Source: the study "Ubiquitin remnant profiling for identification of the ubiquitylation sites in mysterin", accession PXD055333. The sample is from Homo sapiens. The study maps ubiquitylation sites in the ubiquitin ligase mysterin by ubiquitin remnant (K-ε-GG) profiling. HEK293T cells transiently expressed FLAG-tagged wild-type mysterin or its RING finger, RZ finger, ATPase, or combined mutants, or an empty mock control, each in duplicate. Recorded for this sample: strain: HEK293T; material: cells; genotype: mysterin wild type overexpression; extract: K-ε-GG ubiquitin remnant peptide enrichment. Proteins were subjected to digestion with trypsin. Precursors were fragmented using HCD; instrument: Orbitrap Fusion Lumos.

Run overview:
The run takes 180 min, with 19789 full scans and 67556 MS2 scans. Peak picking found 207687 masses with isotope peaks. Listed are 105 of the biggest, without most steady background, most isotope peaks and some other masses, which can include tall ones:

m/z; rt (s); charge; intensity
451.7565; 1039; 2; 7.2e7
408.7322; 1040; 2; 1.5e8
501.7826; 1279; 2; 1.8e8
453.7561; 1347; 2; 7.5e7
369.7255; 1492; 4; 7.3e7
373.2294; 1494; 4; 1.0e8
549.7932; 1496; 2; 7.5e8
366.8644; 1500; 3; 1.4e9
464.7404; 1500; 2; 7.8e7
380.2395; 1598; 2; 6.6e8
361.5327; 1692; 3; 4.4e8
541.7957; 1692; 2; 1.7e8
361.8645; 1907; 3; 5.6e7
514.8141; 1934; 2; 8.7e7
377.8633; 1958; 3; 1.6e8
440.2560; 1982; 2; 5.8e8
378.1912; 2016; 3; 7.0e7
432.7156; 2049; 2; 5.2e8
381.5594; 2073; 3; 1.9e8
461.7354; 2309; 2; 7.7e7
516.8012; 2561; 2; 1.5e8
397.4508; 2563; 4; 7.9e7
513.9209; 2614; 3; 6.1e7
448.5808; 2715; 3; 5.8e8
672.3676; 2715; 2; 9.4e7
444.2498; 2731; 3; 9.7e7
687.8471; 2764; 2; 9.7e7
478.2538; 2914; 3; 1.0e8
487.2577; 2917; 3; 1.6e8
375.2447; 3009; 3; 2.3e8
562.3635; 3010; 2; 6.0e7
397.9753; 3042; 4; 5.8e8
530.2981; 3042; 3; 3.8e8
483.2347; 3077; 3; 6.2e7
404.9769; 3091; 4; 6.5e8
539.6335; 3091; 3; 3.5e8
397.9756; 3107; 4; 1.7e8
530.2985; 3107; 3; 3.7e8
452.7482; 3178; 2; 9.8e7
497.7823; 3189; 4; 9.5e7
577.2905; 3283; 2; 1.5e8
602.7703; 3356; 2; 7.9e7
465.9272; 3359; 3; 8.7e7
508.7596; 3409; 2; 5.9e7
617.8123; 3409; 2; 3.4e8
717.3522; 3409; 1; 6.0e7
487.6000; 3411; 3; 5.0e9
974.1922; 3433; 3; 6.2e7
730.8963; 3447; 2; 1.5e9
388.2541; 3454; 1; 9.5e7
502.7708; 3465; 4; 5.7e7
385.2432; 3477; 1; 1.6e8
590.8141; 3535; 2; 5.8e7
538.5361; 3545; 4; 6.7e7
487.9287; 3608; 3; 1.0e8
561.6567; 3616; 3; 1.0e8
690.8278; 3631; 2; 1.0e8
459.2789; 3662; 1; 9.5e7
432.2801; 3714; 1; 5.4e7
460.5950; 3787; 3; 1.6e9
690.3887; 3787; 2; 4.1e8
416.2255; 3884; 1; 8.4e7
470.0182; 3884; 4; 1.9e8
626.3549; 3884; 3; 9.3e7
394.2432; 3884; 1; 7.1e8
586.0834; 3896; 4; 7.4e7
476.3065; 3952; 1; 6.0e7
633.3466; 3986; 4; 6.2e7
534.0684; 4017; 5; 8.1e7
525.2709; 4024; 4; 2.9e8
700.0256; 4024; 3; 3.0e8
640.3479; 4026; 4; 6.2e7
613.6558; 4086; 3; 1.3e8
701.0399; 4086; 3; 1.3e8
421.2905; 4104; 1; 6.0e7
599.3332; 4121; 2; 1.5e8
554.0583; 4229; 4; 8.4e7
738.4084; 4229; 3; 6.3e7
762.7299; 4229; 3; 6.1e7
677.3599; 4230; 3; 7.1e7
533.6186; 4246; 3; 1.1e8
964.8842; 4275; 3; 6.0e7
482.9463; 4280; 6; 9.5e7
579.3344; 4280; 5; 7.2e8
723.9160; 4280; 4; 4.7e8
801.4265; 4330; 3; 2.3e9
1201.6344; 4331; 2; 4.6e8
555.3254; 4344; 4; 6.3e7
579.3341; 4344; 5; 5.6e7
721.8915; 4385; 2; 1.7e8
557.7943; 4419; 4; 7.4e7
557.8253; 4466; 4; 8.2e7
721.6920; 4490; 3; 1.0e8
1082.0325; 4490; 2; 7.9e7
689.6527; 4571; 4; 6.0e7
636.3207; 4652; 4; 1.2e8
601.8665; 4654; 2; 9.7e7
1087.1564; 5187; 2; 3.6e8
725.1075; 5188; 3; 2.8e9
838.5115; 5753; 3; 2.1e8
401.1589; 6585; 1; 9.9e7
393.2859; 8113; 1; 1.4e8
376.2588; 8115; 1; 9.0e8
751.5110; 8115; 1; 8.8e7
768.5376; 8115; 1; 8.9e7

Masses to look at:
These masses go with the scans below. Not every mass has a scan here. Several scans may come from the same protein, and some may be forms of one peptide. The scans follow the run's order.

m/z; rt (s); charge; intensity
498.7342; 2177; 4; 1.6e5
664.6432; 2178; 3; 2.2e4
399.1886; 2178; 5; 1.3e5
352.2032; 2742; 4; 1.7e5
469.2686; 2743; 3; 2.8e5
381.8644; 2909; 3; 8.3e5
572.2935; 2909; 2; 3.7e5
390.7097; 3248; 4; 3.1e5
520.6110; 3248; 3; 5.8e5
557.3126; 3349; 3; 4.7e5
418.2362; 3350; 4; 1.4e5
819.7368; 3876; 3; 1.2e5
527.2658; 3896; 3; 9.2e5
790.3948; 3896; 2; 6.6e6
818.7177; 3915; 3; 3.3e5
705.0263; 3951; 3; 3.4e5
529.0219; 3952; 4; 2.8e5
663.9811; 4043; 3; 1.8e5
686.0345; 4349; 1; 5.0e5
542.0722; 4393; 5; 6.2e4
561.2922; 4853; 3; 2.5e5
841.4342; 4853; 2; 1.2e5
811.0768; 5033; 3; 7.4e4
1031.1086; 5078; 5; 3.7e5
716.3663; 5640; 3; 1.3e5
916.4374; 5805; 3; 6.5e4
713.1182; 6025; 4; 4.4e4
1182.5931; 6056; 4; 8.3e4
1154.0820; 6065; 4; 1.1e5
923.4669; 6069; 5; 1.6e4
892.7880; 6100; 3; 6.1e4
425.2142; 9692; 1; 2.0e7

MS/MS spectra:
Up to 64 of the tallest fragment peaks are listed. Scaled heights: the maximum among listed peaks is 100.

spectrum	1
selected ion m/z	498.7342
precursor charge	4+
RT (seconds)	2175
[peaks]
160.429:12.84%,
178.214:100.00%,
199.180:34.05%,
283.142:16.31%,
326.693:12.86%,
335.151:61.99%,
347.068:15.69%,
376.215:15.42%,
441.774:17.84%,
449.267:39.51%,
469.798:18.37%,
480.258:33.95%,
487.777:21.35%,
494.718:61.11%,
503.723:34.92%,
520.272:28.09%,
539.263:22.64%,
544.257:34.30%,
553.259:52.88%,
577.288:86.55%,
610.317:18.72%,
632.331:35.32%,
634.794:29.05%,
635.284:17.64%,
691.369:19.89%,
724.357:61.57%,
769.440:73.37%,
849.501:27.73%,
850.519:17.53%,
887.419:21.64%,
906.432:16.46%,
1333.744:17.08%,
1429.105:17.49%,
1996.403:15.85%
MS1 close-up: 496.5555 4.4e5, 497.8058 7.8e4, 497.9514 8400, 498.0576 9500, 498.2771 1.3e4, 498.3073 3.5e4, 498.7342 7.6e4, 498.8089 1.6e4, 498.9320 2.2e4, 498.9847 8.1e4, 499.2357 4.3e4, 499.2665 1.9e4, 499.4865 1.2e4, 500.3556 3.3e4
Hits:
1. GKHDGSHEGTVYFK[+114.0429]C[+57.0215]R, fairly high, 90%
From: Tubulin-specific chaperone E (TBCE, Q15813)
Peaks accounted for: 335.151 [y(2)] | 494.718 [b(10)-H2O 2+] | 503.723 [b(10) 2+] | 544.257 [b(11)-H2O 2+] | 553.259 [b(11) 2+] | 577.288 [y(3)] | 634.794 [b(12) 2+] | 724.357 [y(4)] | 887.419 [y(5)]

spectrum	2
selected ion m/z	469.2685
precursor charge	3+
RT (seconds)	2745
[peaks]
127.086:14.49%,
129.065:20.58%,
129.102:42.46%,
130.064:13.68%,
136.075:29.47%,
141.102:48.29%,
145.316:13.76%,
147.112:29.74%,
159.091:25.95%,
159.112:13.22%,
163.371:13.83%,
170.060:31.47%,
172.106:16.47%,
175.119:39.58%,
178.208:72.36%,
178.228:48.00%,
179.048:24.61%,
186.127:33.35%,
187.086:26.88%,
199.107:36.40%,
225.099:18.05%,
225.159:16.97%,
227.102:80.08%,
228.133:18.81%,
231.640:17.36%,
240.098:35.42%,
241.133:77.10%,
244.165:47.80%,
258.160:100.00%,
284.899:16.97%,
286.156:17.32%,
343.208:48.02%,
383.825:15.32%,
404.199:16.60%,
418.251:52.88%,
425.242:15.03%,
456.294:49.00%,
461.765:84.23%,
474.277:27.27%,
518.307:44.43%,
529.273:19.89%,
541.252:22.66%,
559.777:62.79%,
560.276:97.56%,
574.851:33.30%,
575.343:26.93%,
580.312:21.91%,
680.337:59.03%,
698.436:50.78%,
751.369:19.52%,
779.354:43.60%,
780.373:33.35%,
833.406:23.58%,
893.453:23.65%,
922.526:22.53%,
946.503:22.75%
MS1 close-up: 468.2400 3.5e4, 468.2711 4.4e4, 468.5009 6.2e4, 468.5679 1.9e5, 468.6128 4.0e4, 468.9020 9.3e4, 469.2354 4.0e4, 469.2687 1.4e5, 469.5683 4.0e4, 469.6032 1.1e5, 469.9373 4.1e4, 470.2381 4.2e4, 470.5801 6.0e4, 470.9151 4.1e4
Hits:
1. EQLLSHK[+114.0429]LPAR, high, 99%
From: E3 ubiquitin-protein ligase listerin (LTN1, O94822)
Peaks accounted for: 172.106 [y(3) 2+] | 175.119 [y(1)] | 240.098 [b(2)-H2O] | 343.208 [y(3)] | 418.251 [y(6) 2+] | 456.294 [y(4)] | 461.765 [y(7) 2+] | 518.307 [y(8) 2+] | 574.851 [y(9) 2+] | 698.436 [y(5)] | 922.526 [y(7)]

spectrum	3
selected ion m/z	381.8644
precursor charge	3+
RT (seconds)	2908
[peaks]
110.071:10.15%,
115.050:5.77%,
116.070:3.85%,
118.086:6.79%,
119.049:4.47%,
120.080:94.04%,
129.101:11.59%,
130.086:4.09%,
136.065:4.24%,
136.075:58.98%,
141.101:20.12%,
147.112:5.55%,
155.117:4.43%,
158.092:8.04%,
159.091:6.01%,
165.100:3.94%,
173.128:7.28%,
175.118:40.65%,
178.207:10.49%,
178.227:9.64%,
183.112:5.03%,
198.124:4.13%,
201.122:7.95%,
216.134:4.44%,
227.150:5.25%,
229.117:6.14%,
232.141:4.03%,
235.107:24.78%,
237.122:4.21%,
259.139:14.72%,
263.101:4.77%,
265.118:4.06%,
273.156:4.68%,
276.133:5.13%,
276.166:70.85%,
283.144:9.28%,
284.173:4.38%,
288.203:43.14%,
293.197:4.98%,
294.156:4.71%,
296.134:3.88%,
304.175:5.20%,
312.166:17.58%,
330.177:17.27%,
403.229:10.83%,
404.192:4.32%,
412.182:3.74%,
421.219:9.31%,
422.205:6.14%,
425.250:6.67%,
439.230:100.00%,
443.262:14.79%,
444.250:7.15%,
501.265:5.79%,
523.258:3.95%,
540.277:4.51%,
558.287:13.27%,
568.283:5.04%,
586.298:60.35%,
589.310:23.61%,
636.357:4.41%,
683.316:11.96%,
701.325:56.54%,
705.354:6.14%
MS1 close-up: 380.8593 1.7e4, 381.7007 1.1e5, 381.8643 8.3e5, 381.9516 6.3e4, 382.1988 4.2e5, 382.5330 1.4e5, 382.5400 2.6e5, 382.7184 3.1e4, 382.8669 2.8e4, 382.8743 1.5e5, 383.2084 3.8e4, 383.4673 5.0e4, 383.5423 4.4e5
Hits:
1. K[+114.0429]SLDFYTR, high, 99%
From: Lactoylglutathione lyase (GLO1, Q04760)
Peaks accounted for: 120.080 [imm(F)] | 136.075 [imm(Y)] | 158.092 [y(1)-NH3] | 173.128 [internal-SL-CO] | 175.118 [y(1)] | 183.112 [internal-SL-H2O] | 201.122 [internal-SL] | 229.117 [internal-LD] | 235.107 [internal-DF-CO] | 237.122 [internal-YT-CO] | 259.139 [y(2)-NH3] | 263.101 [internal-DF] | 265.118 [internal-YT] | 276.166 [y(2)] | 312.166 [b(2)-H2O] | 330.177 [b(2)] | 421.219 [y(3)-H2O] | 422.205 [y(3)-NH3] | 425.250 [b(3)-H2O] | 439.230 [y(3)] | 443.262 [b(3)] | 540.277 [b(4)-H2O] | 558.287 [b(4)] | 568.283 [y(4)-H2O] | 586.298 [y(4)] | 683.316 [y(5)-H2O] | 701.325 [y(5)] | 705.354 [b(5)]

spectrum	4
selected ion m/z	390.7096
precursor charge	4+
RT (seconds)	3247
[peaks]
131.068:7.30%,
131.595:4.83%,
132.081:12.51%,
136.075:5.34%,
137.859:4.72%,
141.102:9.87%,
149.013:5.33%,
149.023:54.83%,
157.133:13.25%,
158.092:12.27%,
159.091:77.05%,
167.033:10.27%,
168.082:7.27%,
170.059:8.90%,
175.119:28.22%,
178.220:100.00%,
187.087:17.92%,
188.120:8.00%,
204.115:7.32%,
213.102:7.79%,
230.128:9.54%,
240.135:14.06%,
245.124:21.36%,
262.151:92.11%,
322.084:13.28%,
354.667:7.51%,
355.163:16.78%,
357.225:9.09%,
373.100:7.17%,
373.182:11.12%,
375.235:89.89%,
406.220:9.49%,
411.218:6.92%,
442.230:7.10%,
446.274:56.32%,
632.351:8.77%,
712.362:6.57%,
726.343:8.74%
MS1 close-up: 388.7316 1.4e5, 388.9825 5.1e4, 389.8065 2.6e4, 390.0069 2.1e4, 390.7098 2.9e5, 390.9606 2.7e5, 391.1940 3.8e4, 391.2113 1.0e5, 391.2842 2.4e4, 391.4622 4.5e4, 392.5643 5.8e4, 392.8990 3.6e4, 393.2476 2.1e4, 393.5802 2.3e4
Hits:
1. EKDEK[+114.0429]IAWALSR, fairly high, 85%
2. EK[+114.0429]DEKIAWALSR, very low, 15%
From: Lactoylglutathione lyase (GLO1, Q04760)
Peaks accounted for, assuming the first: 158.092 [y(1)-NH3] | 159.091 [imm(W)] | 175.119 [y(1)] | 187.087 [b(3) 2+] | 188.120 [y(3) 2+] | 240.135 [b(2)-H2O] | 245.124 [y(2)-NH3] | 262.151 [y(2)] | 355.163 [b(3)-H2O] | 357.225 [y(3)-H2O] | 375.235 [y(3)] | 446.274 [y(4)] | 632.351 [y(5)] | 726.343 [b(5)-H2O]

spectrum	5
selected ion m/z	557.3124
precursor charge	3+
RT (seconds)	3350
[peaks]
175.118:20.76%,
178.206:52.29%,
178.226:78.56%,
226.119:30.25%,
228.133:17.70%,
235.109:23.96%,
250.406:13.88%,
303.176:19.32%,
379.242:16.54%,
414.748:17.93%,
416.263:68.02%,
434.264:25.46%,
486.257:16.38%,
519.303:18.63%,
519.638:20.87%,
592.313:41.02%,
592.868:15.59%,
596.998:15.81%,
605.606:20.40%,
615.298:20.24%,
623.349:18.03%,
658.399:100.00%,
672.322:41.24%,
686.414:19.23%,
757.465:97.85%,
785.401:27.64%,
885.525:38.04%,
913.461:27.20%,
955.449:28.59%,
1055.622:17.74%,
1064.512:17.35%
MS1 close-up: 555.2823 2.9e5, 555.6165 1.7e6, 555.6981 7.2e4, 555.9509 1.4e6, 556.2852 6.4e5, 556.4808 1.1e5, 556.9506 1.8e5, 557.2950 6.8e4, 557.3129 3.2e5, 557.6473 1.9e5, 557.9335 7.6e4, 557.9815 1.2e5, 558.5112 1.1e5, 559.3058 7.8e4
Hits:
1. DKELEGLQVK[+114.0429]IQR, high, 99%
From: Alpha-taxilin (TXLNA, P40222)
Peaks accounted for: 175.118 [y(1)] | 226.119 [b(2)-H2O] | 228.133 [internal-QV] | 303.176 [y(2)] | 379.242 [y(5) 2+] | 416.263 [y(3)] | 486.257 [b(4)] | 615.298 [b(5)] | 658.399 [y(4)] | 672.322 [b(6)] | 757.465 [y(5)] | 785.401 [b(7)] | 885.525 [y(6)] | 913.461 [b(8)] | 1055.622 [y(8)]

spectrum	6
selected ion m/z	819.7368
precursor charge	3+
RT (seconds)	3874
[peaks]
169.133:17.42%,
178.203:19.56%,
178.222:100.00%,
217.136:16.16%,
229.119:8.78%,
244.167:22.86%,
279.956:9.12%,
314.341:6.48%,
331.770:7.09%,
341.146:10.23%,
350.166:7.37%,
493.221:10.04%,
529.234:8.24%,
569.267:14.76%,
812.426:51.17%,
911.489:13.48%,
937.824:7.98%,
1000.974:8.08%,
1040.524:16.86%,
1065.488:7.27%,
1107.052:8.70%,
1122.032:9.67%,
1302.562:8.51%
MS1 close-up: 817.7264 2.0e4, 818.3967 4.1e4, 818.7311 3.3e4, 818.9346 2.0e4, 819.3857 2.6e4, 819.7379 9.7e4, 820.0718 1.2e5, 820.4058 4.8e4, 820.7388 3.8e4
Hits:
1. LMPENPTYAETAVEVPNK[+114.0429]DPK, fairly high, 90%
From: E3 ubiquitin-protein ligase listerin (LTN1, O94822)
Peaks accounted for: 217.136 [a(2)] | 244.167 [y(2)] | 341.146 [internal-PEN] | 569.267 [internal-PNK[+114.0429]D] | 812.426 [y(6)] | 911.489 [y(7)] | 1040.524 [y(8)] | 1107.052 [y(19) 2+]

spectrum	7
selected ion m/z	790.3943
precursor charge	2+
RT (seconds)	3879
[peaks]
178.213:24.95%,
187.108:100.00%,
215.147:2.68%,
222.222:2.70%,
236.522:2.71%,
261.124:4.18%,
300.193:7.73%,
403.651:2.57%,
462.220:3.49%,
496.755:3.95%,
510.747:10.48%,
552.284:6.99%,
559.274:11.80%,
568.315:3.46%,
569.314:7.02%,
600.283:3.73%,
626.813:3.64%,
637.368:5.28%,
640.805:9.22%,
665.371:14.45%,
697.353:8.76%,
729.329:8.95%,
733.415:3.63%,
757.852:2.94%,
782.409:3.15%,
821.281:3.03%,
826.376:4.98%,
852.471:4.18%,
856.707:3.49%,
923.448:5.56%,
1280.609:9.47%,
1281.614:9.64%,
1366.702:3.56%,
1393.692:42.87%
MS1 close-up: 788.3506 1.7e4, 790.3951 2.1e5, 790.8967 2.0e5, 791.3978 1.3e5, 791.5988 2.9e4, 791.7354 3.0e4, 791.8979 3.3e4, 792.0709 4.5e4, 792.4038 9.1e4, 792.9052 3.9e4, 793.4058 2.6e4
Hits:
1. MPEK[+114.0429]EPPPPYLPA, high, 98%
From: Lysosomal-associated transmembrane protein 4A (LAPTM4A, Q15012)
Peaks accounted for: 187.108 [y(2)] | 261.124 [internal-PY] | 300.193 [y(3)] | 462.220 [b(7) 2+] | 510.747 [b(8) 2+] | 552.284 [internal-PPPPY] | 559.274 [b(9) 2+] | 568.315 [internal-PPPYL] | 600.283 [b(4)] | 640.805 [b(10) 2+] | 665.371 [internal-PPPPYL] | 697.353 [b(11) 2+] | 729.329 [b(5)] | 826.376 [b(6)] | 1280.609 [b(10)] | 1281.614 [b(10) isotope] | 1393.692 [b(11)]

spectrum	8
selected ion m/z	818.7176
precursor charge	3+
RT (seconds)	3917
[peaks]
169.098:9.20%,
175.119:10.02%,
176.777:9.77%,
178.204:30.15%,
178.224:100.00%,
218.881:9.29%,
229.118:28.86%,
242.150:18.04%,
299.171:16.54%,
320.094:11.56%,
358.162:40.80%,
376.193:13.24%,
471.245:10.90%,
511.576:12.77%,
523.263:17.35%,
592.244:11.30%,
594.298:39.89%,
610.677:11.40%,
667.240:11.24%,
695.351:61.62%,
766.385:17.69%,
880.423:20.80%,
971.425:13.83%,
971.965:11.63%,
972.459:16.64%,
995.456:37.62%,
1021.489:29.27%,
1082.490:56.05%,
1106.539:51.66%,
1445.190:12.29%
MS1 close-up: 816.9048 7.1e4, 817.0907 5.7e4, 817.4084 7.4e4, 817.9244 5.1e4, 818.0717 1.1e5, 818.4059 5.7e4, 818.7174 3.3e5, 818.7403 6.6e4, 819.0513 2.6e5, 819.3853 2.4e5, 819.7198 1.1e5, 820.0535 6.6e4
Hits:
1. LDELQDK[+114.0429]SESLSDNATAFSNR, high, 99%
From: Vesicle-associated membrane protein 4 (VAMP4, O75379)
Peaks accounted for: 175.119 [y(1)] | 229.118 [b(2)] | 242.150 [internal-LQ] | 358.162 [b(3)] | 376.193 [y(3)] | 471.245 [b(4)] | 523.263 [y(4)] | 594.298 [y(5)] | 695.351 [y(6)] | 766.385 [y(7)] | 880.423 [y(8)] | 995.456 [y(9)] | 1082.490 [y(10)]

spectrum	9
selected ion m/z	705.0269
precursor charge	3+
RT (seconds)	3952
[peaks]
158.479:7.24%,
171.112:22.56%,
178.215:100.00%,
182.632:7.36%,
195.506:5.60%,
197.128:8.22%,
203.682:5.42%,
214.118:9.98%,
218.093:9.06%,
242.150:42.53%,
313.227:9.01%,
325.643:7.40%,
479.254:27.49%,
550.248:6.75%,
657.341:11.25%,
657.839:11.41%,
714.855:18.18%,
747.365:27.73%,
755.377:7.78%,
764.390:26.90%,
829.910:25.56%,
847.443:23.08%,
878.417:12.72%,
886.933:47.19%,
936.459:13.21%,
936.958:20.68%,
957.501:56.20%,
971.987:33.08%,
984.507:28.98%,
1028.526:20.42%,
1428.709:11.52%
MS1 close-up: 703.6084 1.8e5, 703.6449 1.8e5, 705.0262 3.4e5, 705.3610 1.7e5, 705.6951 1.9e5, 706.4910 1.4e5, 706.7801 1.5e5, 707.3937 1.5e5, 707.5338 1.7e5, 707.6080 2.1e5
Hits:
1. GLAVNMVDSK[+114.0429]HSMNILNR, high, 99%
From: ATP-dependent RNA helicase DDX19A (DDX19A, Q9NUU7) (or a close relative)
Peaks accounted for: 171.112 [b(2)] | 214.118 [internal-VN] | 242.150 [b(3)] | 657.341 [y(10) 2+] | 657.839 [y(10) 2+ isotope] | 714.855 [y(11) 2+] | 755.377 [y(12)-H2O 2+] | 764.390 [y(12) 2+] | 829.910 [y(13) 2+] | 847.443 [y(7)] | 878.417 [y(14)-NH3 2+] | 886.933 [y(14) 2+] | 936.459 [y(15) 2+] | 936.958 [y(15) 2+ isotope] | 971.987 [y(16) 2+] | 984.507 [y(8)] | 1028.526 [y(17) 2+] | 1428.709 [y(11)]

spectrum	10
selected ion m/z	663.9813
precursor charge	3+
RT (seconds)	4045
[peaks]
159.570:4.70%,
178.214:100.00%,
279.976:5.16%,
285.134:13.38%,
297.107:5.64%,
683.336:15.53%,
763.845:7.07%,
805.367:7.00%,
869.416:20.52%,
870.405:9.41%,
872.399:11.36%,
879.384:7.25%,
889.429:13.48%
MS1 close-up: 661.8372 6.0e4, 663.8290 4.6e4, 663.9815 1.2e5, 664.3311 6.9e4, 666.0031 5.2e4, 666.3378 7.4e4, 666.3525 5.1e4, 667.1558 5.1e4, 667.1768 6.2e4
Hits:
1. FHSAC[+57.0215]LYK[+114.0429]WFTSSNK, fairly high, 90%
From: E3 ubiquitin-protein ligase listerin (LTN1, O94822)
Peaks accounted for: 285.134 [b(2)] | 683.336 [y(6)] | 869.416 [y(7)] | 879.384 [b(7)]

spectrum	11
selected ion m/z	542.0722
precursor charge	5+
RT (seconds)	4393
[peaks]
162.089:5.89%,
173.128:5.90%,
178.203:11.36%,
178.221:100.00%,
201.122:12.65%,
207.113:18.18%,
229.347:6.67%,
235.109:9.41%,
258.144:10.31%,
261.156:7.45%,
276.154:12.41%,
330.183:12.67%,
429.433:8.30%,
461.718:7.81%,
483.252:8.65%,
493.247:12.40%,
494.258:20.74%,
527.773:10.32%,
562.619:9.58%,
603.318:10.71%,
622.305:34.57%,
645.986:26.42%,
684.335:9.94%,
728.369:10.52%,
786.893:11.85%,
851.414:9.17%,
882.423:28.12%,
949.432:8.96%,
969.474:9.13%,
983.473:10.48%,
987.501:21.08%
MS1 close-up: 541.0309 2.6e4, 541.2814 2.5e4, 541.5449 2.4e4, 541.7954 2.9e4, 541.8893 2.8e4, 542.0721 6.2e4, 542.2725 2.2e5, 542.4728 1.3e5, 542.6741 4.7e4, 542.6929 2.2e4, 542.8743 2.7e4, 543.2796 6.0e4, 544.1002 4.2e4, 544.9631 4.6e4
Hits:
1. FSLYFLAYEDKNDIPKEK[+114.0429]DEK, low, 55%
2. FSLYFLAYEDKNDIPK[+114.0429]EKDEK, very low, 35%
From: Lactoylglutathione lyase (GLO1, Q04760)
Peaks accounted for, assuming the first: 173.128 [internal-SL-CO] | 201.122 [internal-SL] | 207.113 [a(2)] | 235.109 [b(2)] | 258.144 [y(2)-H2O] | 276.154 [y(2)] | 330.183 [b(3)-H2O] | 493.247 [b(4)-H2O] | 494.258 [y(7) 2+] | 622.305 [y(14) 3+] | 645.986 [y(15) 3+] | 786.893 [y(12) 2+] | 851.414 [y(13) 2+] | 987.501 [y(7)]

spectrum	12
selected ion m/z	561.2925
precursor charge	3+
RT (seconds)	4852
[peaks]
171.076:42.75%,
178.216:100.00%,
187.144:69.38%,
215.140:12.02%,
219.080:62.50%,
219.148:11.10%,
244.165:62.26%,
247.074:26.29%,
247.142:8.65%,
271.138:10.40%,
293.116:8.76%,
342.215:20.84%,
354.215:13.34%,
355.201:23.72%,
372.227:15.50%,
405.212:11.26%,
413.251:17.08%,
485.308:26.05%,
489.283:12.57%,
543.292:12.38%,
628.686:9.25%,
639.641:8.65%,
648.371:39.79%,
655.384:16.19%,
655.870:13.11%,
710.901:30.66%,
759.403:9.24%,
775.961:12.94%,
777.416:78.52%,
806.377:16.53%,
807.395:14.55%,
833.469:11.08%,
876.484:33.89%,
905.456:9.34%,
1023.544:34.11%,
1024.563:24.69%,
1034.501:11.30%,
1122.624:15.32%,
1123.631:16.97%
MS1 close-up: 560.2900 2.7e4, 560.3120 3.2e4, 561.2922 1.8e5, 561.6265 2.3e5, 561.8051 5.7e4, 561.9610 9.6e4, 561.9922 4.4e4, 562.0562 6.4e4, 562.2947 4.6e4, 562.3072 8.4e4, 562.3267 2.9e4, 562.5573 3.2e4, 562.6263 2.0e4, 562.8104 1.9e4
Hits:
1. DMAK[+114.0429]VFVEYIQPK, high, 99%
From: Ubiquitin conjugation factor E4 A (UBE4A, Q14139)
Peaks accounted for: 219.080 [a(2)] | 244.165 [y(2)] | 247.074 [b(2)] | 293.116 [internal-EY] | 342.215 [internal-K[+114.0429]V] | 354.215 [y(3)-H2O] | 355.201 [y(3)-NH3] | 372.227 [y(3)] | 405.212 [internal-YIQ] | 413.251 [internal-AK[+114.0429]V] | 485.308 [y(4)] | 489.283 [internal-K[+114.0429]VF] | 648.371 [y(5)] | 759.403 [y(6)-H2O] | 777.416 [y(6)] | 806.377 [b(6)] | 876.484 [y(7)] | 905.456 [b(7)] | 1023.544 [y(8)] | 1034.501 [b(8)] | 1122.624 [y(9)] | 1123.631 [y(9) isotope]

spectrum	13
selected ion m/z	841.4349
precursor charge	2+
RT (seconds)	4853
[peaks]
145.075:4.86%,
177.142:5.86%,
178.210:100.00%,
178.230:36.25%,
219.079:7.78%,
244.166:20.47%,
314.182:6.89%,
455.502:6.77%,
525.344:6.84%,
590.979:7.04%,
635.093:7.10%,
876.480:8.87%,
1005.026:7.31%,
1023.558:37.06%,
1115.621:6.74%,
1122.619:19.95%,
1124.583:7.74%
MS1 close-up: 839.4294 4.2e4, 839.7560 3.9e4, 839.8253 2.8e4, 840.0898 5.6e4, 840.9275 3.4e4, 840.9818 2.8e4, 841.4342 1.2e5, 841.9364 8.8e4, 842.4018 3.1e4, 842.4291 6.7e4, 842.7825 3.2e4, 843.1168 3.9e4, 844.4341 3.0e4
Same neutral mass as scan 12, in a different charge state and at about the same time. The peaks in common include scan 12's y(2), y(7), y(8) and y(9).
Hits:
1. DMAK[+114.0429]VFVEYIQPK, fairly high, 90%
From: Ubiquitin conjugation factor E4 A (UBE4A, Q14139)
Peaks accounted for: 219.079 [a(2)] | 244.166 [y(2)] | 876.480 [y(7)] | 1023.558 [y(8)] | 1122.619 [y(9)]

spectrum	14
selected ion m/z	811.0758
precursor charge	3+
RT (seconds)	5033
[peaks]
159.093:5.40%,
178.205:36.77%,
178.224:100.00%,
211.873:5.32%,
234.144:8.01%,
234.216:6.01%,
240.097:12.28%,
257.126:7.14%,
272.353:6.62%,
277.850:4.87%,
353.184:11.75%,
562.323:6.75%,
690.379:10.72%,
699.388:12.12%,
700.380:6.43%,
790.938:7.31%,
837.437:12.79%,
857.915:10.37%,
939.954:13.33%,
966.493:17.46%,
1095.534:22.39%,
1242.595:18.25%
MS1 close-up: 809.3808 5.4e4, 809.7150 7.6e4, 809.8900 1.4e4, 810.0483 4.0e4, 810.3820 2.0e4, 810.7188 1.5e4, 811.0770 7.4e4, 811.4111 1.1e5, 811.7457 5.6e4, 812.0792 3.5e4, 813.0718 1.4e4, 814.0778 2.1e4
Hits:
1. QQLALYTEK[+114.0429]FEEFQNTLSK, high, 99%
From: Alpha-taxilin (TXLNA, P40222)
Peaks accounted for: 234.144 [y(2)] | 240.097 [b(2)-NH3] | 257.126 [b(2)] | 353.184 [b(3)-NH3] | 562.323 [y(5)] | 690.379 [y(6)] | 699.388 [b(6)-H2O] | 700.380 [b(6)-NH3] | 837.437 [y(7)] | 857.915 [y(13) 2+] | 966.493 [y(8)] | 1095.534 [y(9)] | 1242.595 [y(10)]

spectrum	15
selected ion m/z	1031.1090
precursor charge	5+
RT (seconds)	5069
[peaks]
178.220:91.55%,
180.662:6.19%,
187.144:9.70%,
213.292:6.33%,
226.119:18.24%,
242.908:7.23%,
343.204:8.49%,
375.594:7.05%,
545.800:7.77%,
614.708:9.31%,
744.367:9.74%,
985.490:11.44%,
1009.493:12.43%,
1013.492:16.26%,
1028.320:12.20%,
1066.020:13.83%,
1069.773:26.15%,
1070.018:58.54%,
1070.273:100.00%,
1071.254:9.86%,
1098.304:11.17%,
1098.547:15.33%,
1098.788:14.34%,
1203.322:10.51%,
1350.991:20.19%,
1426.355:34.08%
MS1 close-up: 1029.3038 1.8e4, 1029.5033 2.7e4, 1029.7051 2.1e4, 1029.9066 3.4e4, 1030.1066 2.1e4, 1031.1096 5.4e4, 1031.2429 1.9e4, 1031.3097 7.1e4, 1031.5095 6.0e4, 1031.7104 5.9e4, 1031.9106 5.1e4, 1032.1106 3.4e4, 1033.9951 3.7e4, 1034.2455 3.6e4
Hits: no peptide assigned

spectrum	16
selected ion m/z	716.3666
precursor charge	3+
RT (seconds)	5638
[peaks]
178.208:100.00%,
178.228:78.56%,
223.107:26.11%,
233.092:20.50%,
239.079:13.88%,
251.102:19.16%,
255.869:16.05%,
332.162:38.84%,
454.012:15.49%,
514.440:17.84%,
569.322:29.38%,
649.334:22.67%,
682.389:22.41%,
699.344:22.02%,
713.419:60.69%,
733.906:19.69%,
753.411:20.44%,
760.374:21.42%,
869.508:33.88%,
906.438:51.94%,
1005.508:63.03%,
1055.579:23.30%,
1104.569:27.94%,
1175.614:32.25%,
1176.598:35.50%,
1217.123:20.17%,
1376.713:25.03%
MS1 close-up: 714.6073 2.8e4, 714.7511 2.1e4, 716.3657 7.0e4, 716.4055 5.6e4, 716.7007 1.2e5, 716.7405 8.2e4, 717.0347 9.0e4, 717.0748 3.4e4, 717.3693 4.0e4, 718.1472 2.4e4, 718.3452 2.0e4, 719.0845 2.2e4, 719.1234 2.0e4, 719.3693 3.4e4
Hits:
1. YSVFFQSLAVVEQEMK[+114.0429]K, fairly high, 85%
From: 26S proteasome non-ATPase regulatory subunit 6 (PSMD6, Q15008)
Peaks accounted for: 223.107 [a(2)] | 233.092 [b(2)-H2O] | 251.102 [b(2)] | 332.162 [b(3)-H2O] | 649.334 [y(4)] | 760.374 [y(5)-NH3] | 906.438 [y(6)] | 1005.508 [y(7)] | 1104.569 [y(8)] | 1175.614 [y(9)]

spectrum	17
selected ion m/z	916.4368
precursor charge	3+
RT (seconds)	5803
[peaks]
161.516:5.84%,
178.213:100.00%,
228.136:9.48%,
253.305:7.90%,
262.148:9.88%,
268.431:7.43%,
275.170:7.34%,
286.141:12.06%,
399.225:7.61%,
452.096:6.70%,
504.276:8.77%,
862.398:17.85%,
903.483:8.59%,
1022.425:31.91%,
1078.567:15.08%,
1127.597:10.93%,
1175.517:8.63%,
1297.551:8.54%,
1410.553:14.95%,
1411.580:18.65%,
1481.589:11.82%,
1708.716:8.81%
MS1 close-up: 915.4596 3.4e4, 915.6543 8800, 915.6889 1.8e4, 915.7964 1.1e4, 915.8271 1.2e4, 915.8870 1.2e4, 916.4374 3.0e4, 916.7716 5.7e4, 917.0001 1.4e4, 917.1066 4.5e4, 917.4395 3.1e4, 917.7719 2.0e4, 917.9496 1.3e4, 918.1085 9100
Hits:
1. GDILGEK[+114.0429]LVNLADC[+57.0215]LC[+57.0215]NEDLESR, fairly high, 90%
From: E3 ubiquitin-protein ligase listerin (LTN1, O94822)
Peaks accounted for: 262.148 [y(2)] | 286.141 [b(3)] | 399.225 [b(4)] | 504.276 [y(4)] | 862.398 [y(7)] | 1022.425 [y(8)] | 1410.553 [y(11)] | 1481.589 [y(12)] | 1708.716 [y(14)]

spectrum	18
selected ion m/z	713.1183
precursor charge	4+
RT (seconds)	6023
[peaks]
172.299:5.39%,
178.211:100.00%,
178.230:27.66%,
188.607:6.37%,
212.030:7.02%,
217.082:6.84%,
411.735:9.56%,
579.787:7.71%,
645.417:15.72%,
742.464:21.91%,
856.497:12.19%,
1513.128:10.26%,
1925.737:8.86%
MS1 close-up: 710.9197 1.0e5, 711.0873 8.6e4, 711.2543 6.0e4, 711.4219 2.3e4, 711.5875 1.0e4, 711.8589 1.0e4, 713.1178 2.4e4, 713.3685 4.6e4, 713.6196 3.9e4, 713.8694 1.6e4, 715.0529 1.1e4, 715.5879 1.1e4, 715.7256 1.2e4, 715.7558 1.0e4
Hits:
1. ESIK[+114.0429]DLADYASKNLEAMNPPLFLR, very low, 30%
2. ESIKDLADYASK[+114.0429]NLEAMNPPLFLR, very low, 30%
From: Ubiquitin conjugation factor E4 A (UBE4A, Q14139), if the peptide is right
Peaks accounted for, assuming the first: 217.082 [b(2)] | 645.417 [y(5)] | 742.464 [y(6)] | 856.497 [y(7)]

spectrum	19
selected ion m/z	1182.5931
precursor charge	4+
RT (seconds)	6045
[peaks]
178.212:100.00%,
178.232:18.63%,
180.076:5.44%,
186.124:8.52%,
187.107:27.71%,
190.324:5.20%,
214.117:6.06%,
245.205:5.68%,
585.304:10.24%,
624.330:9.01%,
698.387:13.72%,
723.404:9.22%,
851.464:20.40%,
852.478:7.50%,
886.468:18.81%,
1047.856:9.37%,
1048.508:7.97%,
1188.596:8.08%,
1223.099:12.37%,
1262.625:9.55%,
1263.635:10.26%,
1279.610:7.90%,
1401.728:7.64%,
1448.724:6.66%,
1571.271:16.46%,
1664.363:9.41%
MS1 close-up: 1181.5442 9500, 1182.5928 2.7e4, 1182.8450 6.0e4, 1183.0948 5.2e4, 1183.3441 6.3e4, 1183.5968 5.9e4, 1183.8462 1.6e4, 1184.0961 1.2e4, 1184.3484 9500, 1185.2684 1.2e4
Hits: unassigned

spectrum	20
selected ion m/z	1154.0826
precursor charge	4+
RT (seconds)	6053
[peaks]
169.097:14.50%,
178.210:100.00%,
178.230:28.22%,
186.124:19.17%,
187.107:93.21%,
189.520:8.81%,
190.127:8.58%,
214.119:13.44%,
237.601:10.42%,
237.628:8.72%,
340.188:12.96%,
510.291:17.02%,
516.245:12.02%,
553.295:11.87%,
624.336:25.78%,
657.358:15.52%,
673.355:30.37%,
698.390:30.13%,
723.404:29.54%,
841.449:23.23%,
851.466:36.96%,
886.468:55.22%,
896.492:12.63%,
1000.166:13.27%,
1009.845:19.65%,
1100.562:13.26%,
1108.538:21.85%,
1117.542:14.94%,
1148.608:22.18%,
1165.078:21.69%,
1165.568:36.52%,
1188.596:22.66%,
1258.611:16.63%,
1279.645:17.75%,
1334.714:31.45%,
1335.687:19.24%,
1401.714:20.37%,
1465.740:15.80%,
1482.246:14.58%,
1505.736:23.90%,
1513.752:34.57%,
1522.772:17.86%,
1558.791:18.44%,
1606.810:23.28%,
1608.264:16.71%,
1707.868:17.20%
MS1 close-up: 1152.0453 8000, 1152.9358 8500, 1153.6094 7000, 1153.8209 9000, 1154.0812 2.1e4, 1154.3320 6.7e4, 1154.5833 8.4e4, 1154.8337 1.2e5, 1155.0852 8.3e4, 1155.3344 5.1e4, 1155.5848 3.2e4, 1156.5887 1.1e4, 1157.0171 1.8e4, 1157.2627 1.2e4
Hits:
1. NVPEIAVYPAFEAPPQYVLPTYEM[+15.9949]AVK[+114.0429]MPEKEPPPPYLPA, fairly high, 85%
From: Lysosomal-associated transmembrane protein 4A (LAPTM4A, Q15012)
Peaks accounted for: 169.097 [y(2)-H2O] | 186.124 [a(2)] | 187.107 [y(2)] | 214.119 [b(2)] | 340.188 [internal-PEI] | 510.291 [internal-PEIAV] | 516.245 [internal-PAFEA] | 553.295 [b(5)] | 624.336 [b(6)] | 657.358 [y(6)] | 673.355 [internal-PEIAVY] | 698.390 [internal-PPQYVL] | 723.404 [b(7)] | 851.466 [y(8)] | 886.468 [b(8)] | 1334.714 [y(12)] | 1401.714 [b(13)] | 1465.740 [y(13)] | 1606.810 [y(27) 2+] | 1707.868 [y(14)]

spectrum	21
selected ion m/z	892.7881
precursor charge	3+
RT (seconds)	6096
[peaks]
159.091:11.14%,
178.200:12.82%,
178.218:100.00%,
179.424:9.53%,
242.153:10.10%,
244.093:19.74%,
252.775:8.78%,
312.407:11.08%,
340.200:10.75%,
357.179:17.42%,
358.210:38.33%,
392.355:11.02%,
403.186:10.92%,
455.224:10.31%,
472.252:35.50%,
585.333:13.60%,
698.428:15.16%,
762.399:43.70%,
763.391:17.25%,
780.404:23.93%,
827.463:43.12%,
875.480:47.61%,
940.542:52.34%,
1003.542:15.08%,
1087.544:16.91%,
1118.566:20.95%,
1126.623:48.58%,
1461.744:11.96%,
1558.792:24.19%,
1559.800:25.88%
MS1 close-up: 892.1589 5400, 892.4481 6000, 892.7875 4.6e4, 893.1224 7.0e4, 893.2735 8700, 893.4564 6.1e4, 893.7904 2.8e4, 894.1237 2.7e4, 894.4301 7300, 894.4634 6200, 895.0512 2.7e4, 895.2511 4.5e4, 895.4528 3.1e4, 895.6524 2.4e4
Hits:
1. MK[+114.0429]GLAFIQDPDGYWIEILNPNK, high, 99%
From: Lactoylglutathione lyase (GLO1, Q04760)
Peaks accounted for: 159.091 [imm(W)] | 244.093 [internal-QD] | 340.200 [y(3)-H2O] | 357.179 [internal-IQD] | 358.210 [y(3)] | 455.224 [y(4)-NH3] | 472.252 [y(4)] | 585.333 [y(5)] | 698.428 [y(6)] | 762.399 [b(6)] | 827.463 [y(7)] | 875.480 [b(7)] | 940.542 [y(8)] | 1003.542 [b(8)] | 1118.566 [b(9)] | 1126.623 [y(9)] | 1461.744 [y(12)] | 1558.792 [y(13)] | 1559.800 [y(13) isotope]

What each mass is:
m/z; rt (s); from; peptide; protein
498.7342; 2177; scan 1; GKHDGSHEGTVYFK[+114.0429]C[+57.0215]R; TBCE
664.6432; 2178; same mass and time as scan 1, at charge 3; GKHDGSHEGTVYFK[+114.0429]C[+57.0215]R; TBCE
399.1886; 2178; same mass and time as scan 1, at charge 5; GKHDGSHEGTVYFK[+114.0429]C[+57.0215]R; TBCE
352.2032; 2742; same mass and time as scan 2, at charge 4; EQLLSHK[+114.0429]LPAR; LTN1
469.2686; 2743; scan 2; EQLLSHK[+114.0429]LPAR; LTN1
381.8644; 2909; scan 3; K[+114.0429]SLDFYTR; GLO1
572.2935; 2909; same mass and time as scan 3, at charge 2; K[+114.0429]SLDFYTR; GLO1
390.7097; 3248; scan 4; EKDEK[+114.0429]IAWALSR (site uncertain); GLO1
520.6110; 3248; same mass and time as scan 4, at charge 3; EKDEK[+114.0429]IAWALSR (site uncertain); GLO1
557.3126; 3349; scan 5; DKELEGLQVK[+114.0429]IQR; TXLNA
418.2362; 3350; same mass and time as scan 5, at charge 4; DKELEGLQVK[+114.0429]IQR; TXLNA
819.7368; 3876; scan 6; LMPENPTYAETAVEVPNK[+114.0429]DPK; LTN1
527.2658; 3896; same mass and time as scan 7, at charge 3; MPEK[+114.0429]EPPPPYLPA; LAPTM4A
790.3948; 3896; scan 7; MPEK[+114.0429]EPPPPYLPA; LAPTM4A
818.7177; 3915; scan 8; LDELQDK[+114.0429]SESLSDNATAFSNR; VAMP4
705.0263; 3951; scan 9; GLAVNMVDSK[+114.0429]HSMNILNR; DDX19A (or a close relative)
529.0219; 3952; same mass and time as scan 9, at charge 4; GLAVNMVDSK[+114.0429]HSMNILNR; DDX19A (or a close relative)
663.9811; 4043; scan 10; FHSAC[+57.0215]LYK[+114.0429]WFTSSNK; LTN1
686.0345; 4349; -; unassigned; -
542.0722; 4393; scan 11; FSLYFLAYEDKNDIPKEK[+114.0429]DEK (site uncertain); GLO1
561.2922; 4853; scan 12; DMAK[+114.0429]VFVEYIQPK; UBE4A
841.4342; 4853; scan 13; DMAK[+114.0429]VFVEYIQPK; UBE4A
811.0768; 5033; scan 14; QQLALYTEK[+114.0429]FEEFQNTLSK; TXLNA
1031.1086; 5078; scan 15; unassigned; -
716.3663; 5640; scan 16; YSVFFQSLAVVEQEMK[+114.0429]K; PSMD6
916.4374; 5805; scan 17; GDILGEK[+114.0429]LVNLADC[+57.0215]LC[+57.0215]NEDLESR; LTN1
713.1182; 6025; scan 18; ESIK[+114.0429]DLADYASKNLEAMNPPLFLR (only a guess); UBE4A, if the peptide is right
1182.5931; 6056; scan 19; unassigned; -
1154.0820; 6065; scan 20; NVPEIAVYPAFEAPPQYVLPTYEM[+15.9949]AVK[+114.0429]MPEKEPPPPYLPA; LAPTM4A
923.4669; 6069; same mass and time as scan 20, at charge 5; NVPEIAVYPAFEAPPQYVLPTYEM[+15.9949]AVK[+114.0429]MPEKEPPPPYLPA; LAPTM4A
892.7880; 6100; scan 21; MK[+114.0429]GLAFIQDPDGYWIEILNPNK; GLO1
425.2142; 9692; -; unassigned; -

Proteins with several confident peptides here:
- Scans 2, 6, 10 and 17: 4 peptides of E3 ubiquitin-protein ligase listerin (LTN1, O94822). These scans cover residues 738-760, 1356-1366, 1519-1539 and 1741-1755 of its 1766 residues.
- Scans 3, 4, 11 and 21: 4 peptides of Lactoylglutathione lyase (GLO1, Q04760). These scans cover residues 44-51, 68-95 and 158-179 of its 184 residues.
- Scans 5 and 14: 2 peptides of Alpha-taxilin (TXLNA, P40222). These scans cover residues 385-403 and 454-466 of its 546 residues.
- Scans 7 and 20: 2 peptides of Lysosomal-associated transmembrane protein 4A (LAPTM4A, Q15012). These scans cover residues 194-233 of its 233 residues.